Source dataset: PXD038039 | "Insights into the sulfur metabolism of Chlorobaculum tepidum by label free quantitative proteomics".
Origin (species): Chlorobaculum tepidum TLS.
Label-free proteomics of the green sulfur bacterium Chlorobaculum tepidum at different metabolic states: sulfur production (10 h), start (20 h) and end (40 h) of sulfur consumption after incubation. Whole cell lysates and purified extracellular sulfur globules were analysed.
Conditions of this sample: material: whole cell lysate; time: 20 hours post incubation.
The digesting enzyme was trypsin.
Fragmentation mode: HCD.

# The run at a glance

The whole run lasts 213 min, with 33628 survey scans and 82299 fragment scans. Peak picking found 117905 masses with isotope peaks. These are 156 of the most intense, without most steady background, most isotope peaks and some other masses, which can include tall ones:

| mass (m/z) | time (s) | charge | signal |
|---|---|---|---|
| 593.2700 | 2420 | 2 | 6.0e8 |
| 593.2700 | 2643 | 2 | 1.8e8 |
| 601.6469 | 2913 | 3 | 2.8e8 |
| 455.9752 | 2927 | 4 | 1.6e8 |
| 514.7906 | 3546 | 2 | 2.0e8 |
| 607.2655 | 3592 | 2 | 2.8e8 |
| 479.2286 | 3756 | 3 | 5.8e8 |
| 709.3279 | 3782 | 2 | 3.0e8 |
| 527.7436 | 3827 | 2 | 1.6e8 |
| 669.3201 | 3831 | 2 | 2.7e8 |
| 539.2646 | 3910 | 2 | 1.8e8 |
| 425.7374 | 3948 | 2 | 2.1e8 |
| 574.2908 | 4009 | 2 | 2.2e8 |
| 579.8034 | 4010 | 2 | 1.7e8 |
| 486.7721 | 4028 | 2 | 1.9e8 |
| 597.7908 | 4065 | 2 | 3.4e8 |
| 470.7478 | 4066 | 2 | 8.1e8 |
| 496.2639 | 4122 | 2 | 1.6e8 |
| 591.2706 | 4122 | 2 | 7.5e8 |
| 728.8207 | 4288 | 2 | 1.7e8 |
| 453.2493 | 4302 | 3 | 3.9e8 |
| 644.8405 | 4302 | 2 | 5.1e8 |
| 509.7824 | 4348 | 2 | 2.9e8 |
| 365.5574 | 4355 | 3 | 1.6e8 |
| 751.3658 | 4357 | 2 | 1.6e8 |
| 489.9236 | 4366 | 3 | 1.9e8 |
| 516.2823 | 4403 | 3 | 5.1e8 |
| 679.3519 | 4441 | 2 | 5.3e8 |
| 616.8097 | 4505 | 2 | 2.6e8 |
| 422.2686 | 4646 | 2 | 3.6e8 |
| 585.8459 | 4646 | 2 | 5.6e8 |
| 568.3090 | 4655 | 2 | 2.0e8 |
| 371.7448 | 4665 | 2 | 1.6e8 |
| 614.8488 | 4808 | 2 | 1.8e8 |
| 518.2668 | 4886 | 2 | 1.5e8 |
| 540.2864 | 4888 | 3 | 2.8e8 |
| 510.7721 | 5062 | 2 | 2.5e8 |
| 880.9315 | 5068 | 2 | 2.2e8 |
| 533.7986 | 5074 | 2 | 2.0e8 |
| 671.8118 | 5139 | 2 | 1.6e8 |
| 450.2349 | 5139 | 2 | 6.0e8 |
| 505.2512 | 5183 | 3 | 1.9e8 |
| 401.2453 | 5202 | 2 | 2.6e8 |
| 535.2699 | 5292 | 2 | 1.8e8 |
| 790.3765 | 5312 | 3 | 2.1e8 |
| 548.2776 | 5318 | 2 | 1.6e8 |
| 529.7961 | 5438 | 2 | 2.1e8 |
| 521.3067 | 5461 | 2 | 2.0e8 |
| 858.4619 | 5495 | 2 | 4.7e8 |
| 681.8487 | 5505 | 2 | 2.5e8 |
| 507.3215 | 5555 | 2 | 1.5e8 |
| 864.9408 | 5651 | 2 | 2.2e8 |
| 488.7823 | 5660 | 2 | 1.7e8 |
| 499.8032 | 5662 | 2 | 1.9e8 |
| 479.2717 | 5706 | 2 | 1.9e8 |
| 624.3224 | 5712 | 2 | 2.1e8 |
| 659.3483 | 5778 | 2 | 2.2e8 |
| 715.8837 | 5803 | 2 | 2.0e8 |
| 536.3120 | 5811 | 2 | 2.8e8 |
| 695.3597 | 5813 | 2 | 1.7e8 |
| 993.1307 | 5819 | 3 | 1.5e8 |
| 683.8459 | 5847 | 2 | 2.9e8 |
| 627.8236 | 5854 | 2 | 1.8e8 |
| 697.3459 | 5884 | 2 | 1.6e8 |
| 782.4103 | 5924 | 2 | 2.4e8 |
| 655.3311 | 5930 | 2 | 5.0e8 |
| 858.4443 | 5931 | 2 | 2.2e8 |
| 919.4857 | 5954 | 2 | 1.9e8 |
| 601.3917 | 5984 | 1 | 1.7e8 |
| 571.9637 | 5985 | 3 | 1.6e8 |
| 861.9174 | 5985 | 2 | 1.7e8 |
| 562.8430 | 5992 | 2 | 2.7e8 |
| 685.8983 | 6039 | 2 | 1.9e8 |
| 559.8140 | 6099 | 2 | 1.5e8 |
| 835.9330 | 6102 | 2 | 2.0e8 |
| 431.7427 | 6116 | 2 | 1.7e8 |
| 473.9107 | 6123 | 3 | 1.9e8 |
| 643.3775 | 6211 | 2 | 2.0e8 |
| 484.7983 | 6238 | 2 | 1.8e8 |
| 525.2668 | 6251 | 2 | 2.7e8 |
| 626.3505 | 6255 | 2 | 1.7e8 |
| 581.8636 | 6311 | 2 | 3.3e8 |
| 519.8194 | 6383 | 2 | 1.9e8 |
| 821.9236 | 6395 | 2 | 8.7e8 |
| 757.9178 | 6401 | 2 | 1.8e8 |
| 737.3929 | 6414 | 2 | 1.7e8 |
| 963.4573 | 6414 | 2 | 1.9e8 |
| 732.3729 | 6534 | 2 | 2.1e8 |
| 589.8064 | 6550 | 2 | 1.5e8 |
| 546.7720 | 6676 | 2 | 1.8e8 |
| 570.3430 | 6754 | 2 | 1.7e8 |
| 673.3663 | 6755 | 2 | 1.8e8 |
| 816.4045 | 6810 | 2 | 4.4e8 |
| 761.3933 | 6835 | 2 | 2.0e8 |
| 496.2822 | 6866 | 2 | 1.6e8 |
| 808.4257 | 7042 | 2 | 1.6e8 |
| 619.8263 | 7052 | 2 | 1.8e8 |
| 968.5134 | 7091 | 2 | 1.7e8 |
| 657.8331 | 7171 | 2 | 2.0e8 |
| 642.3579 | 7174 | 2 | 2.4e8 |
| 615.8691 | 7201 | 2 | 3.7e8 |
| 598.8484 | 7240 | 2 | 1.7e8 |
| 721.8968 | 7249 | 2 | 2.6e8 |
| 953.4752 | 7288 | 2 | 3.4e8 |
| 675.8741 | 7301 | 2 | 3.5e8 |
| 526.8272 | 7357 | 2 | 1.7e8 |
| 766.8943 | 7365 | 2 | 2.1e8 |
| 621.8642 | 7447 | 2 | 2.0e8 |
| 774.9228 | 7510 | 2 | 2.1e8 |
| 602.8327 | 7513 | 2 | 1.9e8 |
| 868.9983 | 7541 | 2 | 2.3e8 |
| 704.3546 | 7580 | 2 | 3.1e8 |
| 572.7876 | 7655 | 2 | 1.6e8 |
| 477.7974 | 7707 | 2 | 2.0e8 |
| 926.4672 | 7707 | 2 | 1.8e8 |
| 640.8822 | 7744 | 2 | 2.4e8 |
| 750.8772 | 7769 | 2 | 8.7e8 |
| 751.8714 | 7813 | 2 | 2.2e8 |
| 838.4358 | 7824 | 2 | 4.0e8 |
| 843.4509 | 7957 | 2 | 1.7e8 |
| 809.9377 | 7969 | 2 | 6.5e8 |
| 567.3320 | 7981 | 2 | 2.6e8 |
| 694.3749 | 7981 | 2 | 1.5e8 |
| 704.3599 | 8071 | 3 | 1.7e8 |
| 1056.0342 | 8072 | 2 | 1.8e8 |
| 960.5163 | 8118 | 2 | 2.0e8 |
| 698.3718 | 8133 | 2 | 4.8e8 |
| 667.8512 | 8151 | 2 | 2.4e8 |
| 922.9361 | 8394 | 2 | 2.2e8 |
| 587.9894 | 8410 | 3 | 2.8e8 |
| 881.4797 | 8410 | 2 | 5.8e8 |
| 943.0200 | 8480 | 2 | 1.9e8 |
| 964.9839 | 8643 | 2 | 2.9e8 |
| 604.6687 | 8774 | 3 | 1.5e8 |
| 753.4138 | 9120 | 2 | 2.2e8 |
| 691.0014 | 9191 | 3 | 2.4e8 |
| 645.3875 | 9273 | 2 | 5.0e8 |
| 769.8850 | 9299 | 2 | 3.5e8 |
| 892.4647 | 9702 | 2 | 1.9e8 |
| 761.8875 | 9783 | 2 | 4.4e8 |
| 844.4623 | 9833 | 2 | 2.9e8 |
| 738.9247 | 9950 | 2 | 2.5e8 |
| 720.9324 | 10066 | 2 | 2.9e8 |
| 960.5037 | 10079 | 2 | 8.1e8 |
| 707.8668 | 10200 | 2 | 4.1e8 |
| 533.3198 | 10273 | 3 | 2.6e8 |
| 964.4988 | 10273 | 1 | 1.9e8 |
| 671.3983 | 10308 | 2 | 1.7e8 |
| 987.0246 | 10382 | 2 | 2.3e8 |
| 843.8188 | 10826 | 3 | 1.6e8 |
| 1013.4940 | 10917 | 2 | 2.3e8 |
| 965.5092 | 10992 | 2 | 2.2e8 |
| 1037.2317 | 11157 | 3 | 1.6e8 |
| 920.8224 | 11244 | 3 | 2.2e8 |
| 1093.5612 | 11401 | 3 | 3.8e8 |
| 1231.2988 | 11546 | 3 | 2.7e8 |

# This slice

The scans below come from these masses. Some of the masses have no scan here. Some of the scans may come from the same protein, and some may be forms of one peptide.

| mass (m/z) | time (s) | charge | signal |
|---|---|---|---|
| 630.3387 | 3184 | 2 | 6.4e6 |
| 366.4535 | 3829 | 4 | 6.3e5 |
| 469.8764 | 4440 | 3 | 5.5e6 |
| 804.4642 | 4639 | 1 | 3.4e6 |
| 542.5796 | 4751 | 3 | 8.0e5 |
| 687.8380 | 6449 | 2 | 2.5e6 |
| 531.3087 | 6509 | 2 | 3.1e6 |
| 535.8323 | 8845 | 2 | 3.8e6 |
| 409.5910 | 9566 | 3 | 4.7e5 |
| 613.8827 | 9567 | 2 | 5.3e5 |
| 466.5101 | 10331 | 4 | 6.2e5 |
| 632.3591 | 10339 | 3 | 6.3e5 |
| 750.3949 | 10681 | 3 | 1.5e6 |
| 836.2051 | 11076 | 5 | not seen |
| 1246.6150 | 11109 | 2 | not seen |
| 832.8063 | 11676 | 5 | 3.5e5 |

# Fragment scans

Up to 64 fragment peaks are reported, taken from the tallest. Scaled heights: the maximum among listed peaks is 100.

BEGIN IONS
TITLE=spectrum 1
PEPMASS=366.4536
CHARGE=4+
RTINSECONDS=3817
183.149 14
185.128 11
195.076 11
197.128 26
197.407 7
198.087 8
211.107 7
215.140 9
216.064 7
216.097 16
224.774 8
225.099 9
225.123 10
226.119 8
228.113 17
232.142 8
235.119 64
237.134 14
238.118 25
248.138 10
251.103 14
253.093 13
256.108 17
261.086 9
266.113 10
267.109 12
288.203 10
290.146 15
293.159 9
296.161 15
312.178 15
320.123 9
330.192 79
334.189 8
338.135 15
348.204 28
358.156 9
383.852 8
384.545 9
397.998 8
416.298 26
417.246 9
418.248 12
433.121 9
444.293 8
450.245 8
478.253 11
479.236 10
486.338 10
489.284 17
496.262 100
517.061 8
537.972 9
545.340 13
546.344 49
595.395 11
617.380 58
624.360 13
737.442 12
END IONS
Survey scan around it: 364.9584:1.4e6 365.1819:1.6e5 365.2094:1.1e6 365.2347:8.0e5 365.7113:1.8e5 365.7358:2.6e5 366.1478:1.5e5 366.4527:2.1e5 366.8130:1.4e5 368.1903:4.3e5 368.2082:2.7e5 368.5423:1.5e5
Assignments: 312.18 y2; 496.26 y4; 624.36 y5; 737.44 y6; 235.12 b2; 348.20 b3; 384.55 b10 3+; 478.25 y4-H2O; 479.24 y4-NH3; 330.19 b3-H2O; 450.25 int. KPSH
Assignment: HPLYSQLKPSHR (prob. 99%)
Source protein: Exopolyphosphatase, putative (CT1713, Q8KBS0)

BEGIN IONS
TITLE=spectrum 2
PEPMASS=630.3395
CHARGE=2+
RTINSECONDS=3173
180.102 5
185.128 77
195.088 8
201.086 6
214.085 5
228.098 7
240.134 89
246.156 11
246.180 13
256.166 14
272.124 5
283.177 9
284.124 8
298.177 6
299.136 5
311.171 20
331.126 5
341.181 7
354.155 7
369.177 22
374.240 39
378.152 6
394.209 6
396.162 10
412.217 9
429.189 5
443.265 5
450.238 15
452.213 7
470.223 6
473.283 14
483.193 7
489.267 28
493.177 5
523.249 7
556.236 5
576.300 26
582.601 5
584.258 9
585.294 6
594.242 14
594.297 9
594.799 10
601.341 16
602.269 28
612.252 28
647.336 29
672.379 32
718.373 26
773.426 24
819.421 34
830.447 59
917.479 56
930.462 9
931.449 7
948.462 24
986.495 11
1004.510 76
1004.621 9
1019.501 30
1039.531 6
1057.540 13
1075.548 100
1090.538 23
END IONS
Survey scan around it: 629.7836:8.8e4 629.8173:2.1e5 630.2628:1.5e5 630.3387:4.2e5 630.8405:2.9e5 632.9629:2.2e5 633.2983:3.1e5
Assignments: 246.16 y2; 473.28 y4; 601.34 y5; 672.38 y6; 773.43 y7; 830.45 y8; 917.48 y9; 1004.51 y10; 1075.55 y11; 185.13 b2; 256.17 b3; 450.24 y9-H2O 2+; 986.50 y10-H2O; 1057.54 y11-H2O; 412.22 b5-H2O
Assignment: AIASSGTAQNIAR (prob. 99%)
Source protein: Exopolyphosphatase, putative (CT1713, Q8KBS0)

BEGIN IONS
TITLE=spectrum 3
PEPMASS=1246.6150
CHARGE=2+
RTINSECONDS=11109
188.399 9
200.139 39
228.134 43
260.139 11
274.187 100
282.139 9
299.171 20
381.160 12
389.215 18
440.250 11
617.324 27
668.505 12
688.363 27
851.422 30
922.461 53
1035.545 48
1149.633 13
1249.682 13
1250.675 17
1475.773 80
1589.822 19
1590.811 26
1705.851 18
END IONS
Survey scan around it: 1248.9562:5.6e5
Assignments: none made
Assignment: not identified

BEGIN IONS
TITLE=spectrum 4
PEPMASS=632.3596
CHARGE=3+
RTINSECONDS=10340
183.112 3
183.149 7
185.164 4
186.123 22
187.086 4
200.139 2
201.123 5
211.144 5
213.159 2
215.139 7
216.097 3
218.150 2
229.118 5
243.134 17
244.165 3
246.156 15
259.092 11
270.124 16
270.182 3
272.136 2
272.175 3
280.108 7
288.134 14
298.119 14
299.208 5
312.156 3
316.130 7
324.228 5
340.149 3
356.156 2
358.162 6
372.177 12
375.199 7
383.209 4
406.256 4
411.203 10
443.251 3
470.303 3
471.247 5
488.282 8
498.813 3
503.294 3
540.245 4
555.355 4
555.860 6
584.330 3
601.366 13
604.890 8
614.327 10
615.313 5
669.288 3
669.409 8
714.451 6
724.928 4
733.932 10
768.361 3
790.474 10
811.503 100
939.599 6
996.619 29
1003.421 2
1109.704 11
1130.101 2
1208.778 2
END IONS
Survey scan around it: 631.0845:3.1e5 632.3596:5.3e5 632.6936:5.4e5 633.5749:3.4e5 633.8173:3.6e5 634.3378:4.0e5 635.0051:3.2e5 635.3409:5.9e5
Assignments: 246.16 y2; 375.20 y3; 488.28 y4; 601.37 y5; 714.45 y6; 811.50 y7; 406.26 y7 2+; 939.60 y8; 470.30 y8 2+; 996.62 y9; 498.81 y9 2+; 1109.70 y10; 555.36 y10 2+; 1208.78 y11; 604.89 y11 2+; 669.41 y12 2+; 733.93 y13 2+; 790.47 y14 2+; 316.13 b2; 724.93 y13-H2O 2+; 298.12 b2-H2O; 411.20 b3-H2O; 540.25 b4-H2O; 669.29 b5-H2O; 768.36 b6-H2O; 288.13 a2; 183.15 int. PI-CO; 185.16 int. VL-CO; 186.12 int. GK; 201.12 int. EV-CO; 211.14 int. PI; 213.16 int. VL; 215.14 int. LE-CO; 229.12 int. EV; 243.13 int. LE; 259.09 int. EE; 270.18 int. VLG; 299.21 int. LGK; 324.23 int. PIL; 340.15 int. EEV-H2O; 358.16 int. EEV; 372.18 int. LEE; 471.25 int. LEEV; 555.86 y10 2+ M+1
Assignment: EWLEEVLGKPILIEAR (prob. 99%)
Source protein: Exopolyphosphatase, putative (CT1713, Q8KBS0)

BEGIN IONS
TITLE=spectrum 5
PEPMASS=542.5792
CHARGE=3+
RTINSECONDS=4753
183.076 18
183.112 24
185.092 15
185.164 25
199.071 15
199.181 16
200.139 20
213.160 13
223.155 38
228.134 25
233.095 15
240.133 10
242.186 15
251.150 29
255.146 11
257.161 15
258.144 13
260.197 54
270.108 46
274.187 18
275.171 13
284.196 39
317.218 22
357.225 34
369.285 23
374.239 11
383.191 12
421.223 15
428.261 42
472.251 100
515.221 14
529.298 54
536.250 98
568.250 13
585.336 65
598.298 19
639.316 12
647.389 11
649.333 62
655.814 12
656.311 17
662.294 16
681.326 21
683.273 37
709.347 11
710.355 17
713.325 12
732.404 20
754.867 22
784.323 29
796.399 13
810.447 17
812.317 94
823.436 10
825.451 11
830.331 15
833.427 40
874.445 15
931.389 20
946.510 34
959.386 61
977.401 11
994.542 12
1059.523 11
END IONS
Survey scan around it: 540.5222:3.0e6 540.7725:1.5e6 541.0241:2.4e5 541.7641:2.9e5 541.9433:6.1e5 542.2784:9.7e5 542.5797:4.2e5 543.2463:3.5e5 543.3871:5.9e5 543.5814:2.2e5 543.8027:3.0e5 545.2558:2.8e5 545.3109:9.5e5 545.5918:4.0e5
Assignments: 274.19 y2; 421.22 y3; 536.25 y4; 649.33 y5; 796.40 y6; 655.81 y10 2+; 713.33 y11 2+; 830.33 b7; 977.40 b8; 257.16 y2-NH3; 357.23 y3-CH4SO; 472.25 y4-CH4SO; 585.34 y5-CH4SO; 732.40 y6-CH4SO; 681.33 y11-CH4SO 2+; 183.08 b2-H2O; 568.25 b5-H2O; 683.27 b6-H2O; 812.32 b7-H2O; 959.39 b8-H2O; 515.22 int. NRDE; 656.31 y10 2+ M+1
Assignment: EADNRDEFIDM(+15.99)VR (prob. 99%)
Source protein: Exopolyphosphatase, putative (CT1713, Q8KBS0)

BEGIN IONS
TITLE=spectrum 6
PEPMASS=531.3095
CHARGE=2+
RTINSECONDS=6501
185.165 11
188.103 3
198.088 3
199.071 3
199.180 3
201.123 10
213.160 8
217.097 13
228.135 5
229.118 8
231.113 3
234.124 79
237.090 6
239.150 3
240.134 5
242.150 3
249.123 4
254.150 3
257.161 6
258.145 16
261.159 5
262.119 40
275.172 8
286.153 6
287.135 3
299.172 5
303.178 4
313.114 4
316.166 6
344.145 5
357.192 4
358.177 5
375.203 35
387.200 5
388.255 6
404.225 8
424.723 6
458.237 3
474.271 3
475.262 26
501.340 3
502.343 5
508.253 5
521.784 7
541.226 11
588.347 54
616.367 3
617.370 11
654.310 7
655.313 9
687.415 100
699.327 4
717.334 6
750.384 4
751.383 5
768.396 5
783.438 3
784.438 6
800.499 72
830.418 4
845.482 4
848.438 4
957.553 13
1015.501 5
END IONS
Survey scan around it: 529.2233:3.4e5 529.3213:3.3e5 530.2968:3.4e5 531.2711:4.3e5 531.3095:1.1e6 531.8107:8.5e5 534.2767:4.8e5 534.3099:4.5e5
Assignments: 303.18 y2; 404.23 y3; 475.26 y4; 588.35 y5; 687.42 y6; 800.50 y7; 262.12 b2; 375.20 b3; 474.27 b4; 286.15 y2-NH3; 387.20 y3-NH3; 458.24 y4-NH3; 357.19 b3-H2O; 358.18 b3-NH3; 234.12 a2; 185.17 int. IV-CO; 213.16 int. IV; 261.16 int. FI
Assignment: NFIVLATQR (prob. 99%)
Source protein: Exopolyphosphatase, putative (CT1713, Q8KBS0)

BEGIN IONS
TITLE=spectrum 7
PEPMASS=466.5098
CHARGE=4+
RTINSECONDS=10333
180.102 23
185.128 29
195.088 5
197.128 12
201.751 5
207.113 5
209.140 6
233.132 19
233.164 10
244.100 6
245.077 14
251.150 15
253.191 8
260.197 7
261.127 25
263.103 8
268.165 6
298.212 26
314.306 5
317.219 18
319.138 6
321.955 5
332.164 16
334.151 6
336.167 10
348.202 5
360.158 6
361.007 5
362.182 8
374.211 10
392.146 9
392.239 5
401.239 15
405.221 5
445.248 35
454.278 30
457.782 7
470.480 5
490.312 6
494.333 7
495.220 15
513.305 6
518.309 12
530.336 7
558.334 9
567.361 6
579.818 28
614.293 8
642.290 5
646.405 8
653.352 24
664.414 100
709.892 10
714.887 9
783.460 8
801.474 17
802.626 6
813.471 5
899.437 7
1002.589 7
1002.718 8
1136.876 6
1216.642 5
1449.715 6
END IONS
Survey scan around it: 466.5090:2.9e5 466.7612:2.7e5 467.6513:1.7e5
Assignments: 260.20 y2; 317.22 y3; 454.28 y4; 567.36 y5; 664.41 y6; 801.47 y7; 401.24 y7 2+; 457.78 y8 2+; 579.82 y10 2+; 653.35 y11 2+; 709.89 y12 2+; 185.13 b2; 298.21 b3; 445.25 b4; 558.33 b5; 494.33 b5-CH4SO; 530.34 a5; 195.09 int. HG; 233.13 int. LM(+15.99)-CO; 245.08 int. DE; 251.15 int. LH; 261.13 int. LM(+15.99); 263.10 int. FD; 332.16 int. ALM(+15.99); 348.20 int. LHP; 374.21 int. LM(+15.99)L; 392.15 int. FDE; 495.22 int. DELH; 518.31 int. PLHGL
Assignment: LALM(+15.99)LFDELHPLHGLK (prob. 99%)
Source protein: Exopolyphosphatase, putative (CT1713, Q8KBS0)

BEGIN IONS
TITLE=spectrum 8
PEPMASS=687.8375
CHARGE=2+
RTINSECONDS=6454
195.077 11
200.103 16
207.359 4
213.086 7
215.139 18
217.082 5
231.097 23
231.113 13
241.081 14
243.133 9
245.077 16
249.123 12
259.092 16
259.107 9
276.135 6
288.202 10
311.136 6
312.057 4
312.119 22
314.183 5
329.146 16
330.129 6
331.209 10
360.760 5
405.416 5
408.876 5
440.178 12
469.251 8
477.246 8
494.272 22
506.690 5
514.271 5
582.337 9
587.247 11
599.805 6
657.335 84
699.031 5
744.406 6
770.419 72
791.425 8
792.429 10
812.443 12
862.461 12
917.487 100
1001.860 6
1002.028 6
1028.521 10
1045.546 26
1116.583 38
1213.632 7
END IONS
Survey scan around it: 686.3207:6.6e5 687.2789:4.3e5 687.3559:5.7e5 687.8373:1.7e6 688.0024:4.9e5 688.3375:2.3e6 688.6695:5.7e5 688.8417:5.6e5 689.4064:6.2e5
Assignments: 331.21 y3; 494.27 y4; 657.34 y5; 770.42 y6; 917.49 y7; 1045.55 y8; 1116.58 y9; 259.09 b2; 330.13 b3; 314.18 y3-NH3; 477.25 y4-NH3; 1028.52 y8-NH3; 241.08 b2-H2O; 312.12 b3-H2O; 440.18 b4-H2O; 587.25 b5-H2O; 231.10 a2; 200.10 int. AQ; 276.14 int. QF; 311.14 int. EAQ-H2O; 329.15 int. EAQ
Assignment: EEAQFIYYGVR (prob. 99%)
Source protein: Exopolyphosphatase, putative (CT1713, Q8KBS0)
Looks chimeric with: LEDESAGFSQSVMVIGHQK [z=3] - 243.13 b2; 469.25 y4; 582.34 y5; 812.44 y7; 1213.63 y11

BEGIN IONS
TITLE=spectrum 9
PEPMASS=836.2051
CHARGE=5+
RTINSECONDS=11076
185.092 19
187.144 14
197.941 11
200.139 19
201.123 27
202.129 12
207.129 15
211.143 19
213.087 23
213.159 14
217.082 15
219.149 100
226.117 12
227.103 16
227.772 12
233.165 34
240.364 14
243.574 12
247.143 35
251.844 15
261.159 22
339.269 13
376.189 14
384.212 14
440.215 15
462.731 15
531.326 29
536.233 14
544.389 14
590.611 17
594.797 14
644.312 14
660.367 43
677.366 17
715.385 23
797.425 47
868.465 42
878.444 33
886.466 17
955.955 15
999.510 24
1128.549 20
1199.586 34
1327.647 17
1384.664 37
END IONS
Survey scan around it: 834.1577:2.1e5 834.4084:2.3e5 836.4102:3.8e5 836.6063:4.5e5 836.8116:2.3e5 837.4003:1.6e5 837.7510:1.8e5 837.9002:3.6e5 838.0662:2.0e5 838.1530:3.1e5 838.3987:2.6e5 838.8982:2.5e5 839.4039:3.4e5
Assignments: 531.33 y5; 660.37 y6; 797.43 y7; 868.47 y8; 999.51 y9; 1128.55 y10; 1199.59 y11; 1327.65 y13; 1384.66 y14; 247.14 b2; 219.15 a2; 185.09 int. DP-CO; 201.12 int. VT; 213.09 int. DP; 217.08 int. TD
Assignment: FVTTDPVSAHELHLLQQFFAAEM(+15.99)YGGAAEMAHELGVSR with an M+1 precursor (prob. 80%); or anything else (prob. 20%)
Source protein: Exopolyphosphatase, putative (CT1713, Q8KBS0), if the peptide is right

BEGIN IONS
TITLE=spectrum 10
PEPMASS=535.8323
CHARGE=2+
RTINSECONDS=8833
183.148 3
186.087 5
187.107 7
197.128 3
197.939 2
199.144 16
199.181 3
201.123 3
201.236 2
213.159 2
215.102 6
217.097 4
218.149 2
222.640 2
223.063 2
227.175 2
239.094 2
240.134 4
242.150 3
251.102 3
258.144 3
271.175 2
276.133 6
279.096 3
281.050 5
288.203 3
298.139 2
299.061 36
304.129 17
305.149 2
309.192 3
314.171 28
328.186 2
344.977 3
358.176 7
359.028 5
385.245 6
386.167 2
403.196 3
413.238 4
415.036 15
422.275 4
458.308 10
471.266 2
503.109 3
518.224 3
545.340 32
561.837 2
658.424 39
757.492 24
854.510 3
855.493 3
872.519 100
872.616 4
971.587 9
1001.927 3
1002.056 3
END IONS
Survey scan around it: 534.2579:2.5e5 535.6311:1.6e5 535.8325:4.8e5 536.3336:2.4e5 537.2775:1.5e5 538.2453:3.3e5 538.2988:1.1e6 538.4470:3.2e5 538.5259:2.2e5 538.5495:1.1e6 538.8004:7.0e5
Assignments: 288.20 y2; 458.31 y4; 545.34 y5; 658.42 y6; 757.49 y7; 872.52 y8; 971.59 y9; 199.14 b2; 314.17 b3; 413.24 b4; 271.18 y2-NH3; 854.51 y8-H2O; 855.49 y8-NH3; 385.25 a4; 187.11 int. VD-CO; 199.18 int. IL-CO; 201.12 int. LS; 213.16 int. VL; 215.10 int. VD; 227.18 int. IL; 240.13 int. LSG-H2O; 258.14 int. LSG; 328.19 int. DVL
Assignment: VVDVLSGILR (prob. 99%)
Source protein: Exopolyphosphatase, putative (CT1713, Q8KBS0)

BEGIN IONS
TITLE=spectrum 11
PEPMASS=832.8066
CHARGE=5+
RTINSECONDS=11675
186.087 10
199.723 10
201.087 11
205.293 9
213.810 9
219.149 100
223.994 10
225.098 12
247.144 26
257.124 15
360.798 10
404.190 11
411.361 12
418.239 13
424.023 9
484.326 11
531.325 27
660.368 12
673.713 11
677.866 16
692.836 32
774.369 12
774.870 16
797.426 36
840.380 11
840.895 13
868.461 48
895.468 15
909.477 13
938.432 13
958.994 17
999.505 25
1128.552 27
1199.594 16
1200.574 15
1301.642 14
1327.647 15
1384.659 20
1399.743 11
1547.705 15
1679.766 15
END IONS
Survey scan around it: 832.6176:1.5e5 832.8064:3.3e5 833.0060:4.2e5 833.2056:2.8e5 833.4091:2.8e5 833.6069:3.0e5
Assignments: 418.24 y4; 531.33 y5; 660.37 y6; 797.43 y7; 868.46 y8; 999.51 y9; 1128.55 y10; 1199.59 y11; 1327.65 y13; 1384.66 y14; 692.84 y14 2+; 1547.71 y15; 774.37 y15 2+; 247.14 b2; 958.99 b17 2+; 219.15 a2; 186.09 int. GGA; 201.09 int. AE; 257.12 int. QQ; 404.19 int. QQF; 774.87 y15 2+ M+1
Assignment: FVTTDPVSAHELHLLQQFFAAEMYGGAAEMAHELGVSR (prob. 90%)
Source protein: Exopolyphosphatase, putative (CT1713, Q8KBS0)

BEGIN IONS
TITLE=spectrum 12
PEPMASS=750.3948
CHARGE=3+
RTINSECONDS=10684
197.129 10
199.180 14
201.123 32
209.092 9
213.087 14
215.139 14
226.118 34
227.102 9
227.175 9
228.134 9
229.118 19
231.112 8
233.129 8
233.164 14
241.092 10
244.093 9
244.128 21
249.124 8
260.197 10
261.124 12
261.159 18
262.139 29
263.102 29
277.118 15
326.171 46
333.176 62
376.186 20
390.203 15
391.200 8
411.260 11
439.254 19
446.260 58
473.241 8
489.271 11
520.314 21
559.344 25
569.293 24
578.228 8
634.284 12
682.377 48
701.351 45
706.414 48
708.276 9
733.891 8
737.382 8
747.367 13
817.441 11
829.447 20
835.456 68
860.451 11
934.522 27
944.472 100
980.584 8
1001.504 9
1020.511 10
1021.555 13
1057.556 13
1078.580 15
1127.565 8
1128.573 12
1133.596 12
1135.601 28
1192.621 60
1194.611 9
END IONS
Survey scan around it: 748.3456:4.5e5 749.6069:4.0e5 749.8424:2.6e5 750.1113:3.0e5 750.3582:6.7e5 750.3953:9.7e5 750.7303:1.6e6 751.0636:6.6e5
Assignments: 262.14 y2; 333.18 y3; 446.26 y4; 559.34 y5; 706.41 y6; 835.46 y7; 934.52 y8; 1021.56 y9; 1078.58 y10; 1135.60 y11; 1192.62 y12; 244.13 b2; 569.29 b5; 682.38 b6; 829.45 b7; 944.47 b8; 1057.56 b9; 817.44 y7-H2O; 226.12 b2-H2O; 227.10 b2-NH3; 199.18 int. LL-CO; 201.12 int. DL-CO; 213.09 int. PD; 227.18 int. LL; 228.13 int. IGG; 229.12 int. DL; 233.16 int. LF-CO; 249.12 int. EF-CO; 261.16 int. LF; 263.10 int. FD; 277.12 int. EF; 326.17 int. PDL; 376.19 int. LFD; 390.20 int. EFI; 439.25 int. PDLL; 489.27 int. DLLF; 701.35 int. PDLLFD
Assignment: DKPDLLFDIGGGSVEFIIADK (prob. 99%)
Source protein: Exopolyphosphatase, putative (CT1713, Q8KBS0)

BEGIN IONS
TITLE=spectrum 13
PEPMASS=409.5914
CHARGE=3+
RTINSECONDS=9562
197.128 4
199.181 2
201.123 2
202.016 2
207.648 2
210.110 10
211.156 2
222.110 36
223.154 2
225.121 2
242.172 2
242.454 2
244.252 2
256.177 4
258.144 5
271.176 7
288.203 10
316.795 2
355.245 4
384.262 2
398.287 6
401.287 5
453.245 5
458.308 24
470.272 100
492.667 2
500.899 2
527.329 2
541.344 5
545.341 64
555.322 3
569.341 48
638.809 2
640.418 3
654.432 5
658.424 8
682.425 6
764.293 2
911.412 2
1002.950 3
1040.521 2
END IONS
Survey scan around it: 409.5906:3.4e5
Relative to scan 10, the neutral mass is about 156.10 Da heavier. The peaks in common include that scan's y2, y4, y5 and y6. Moved by the same mass: scan 10's b2 to 355.25 (b3 here), b3 to 470.27 (b4 here), b4 to 569.34 (b5 here).
Assignments: 288.20 y2; 401.29 y3; 458.31 y4; 545.34 y5; 658.42 y6; 256.18 b2; 355.25 b3; 470.27 b4; 569.34 b5; 682.43 b6; 271.18 y2-NH3; 384.26 y3-NH3; 527.33 y5-H2O; 640.42 y6-H2O; 453.25 b4-NH3; 541.34 a5; 654.43 a6; 201.12 int. LS; 258.14 int. LSG
Assignment: RVVDVLSGILR (prob. 99%)
Source protein: Exopolyphosphatase, putative (CT1713, Q8KBS0)

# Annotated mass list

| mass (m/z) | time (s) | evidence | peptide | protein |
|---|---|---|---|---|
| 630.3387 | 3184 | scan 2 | AIASSGTAQNIAR | Exopolyphosphatase, putative (Q8KBS0) |
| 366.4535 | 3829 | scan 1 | HPLYSQLKPSHR | Exopolyphosphatase, putative (Q8KBS0) |
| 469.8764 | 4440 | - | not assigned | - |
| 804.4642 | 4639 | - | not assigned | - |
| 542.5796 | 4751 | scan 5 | EADNRDEFIDM(+15.99)VR | Exopolyphosphatase, putative (Q8KBS0) |
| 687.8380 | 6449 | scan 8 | EEAQFIYYGVR | Exopolyphosphatase, putative (Q8KBS0) |
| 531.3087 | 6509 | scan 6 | NFIVLATQR | Exopolyphosphatase, putative (Q8KBS0) |
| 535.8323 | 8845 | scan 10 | VVDVLSGILR | Exopolyphosphatase, putative (Q8KBS0) |
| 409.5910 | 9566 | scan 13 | RVVDVLSGILR | Exopolyphosphatase, putative (Q8KBS0) |
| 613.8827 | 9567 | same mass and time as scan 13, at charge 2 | RVVDVLSGILR | Exopolyphosphatase, putative (Q8KBS0) |
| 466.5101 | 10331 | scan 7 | LALM(+15.99)LFDELHPLHGLK | Exopolyphosphatase, putative (Q8KBS0) |
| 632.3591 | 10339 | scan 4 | EWLEEVLGKPILIEAR | Exopolyphosphatase, putative (Q8KBS0) |
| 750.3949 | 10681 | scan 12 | DKPDLLFDIGGGSVEFIIADK | Exopolyphosphatase, putative (Q8KBS0) |
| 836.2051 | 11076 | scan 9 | FVTTDPVSAHELHLLQQFFAAEM(+15.99)YGGAAEMAHELGVSR with an M+1 precursor (uncertain) | Exopolyphosphatase, putative (Q8KBS0), if the peptide is right |
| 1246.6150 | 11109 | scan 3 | not assigned | - |
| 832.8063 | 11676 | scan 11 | FVTTDPVSAHELHLLQQFFAAEMYGGAAEMAHELGVSR | Exopolyphosphatase, putative (Q8KBS0) |

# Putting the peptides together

- Scans 1, 2, 4, 5, 6, 7, 8, 10, 11, 12 and 13: 11 peptides of Exopolyphosphatase, putative (CT1713, Q8KBS0). These scans cover residues 67-75, 92-104, 118-128, 135-155, 175-225, 352-367, 432-454 and 501-516 of its 518 residues. Scan 9 may belong here too.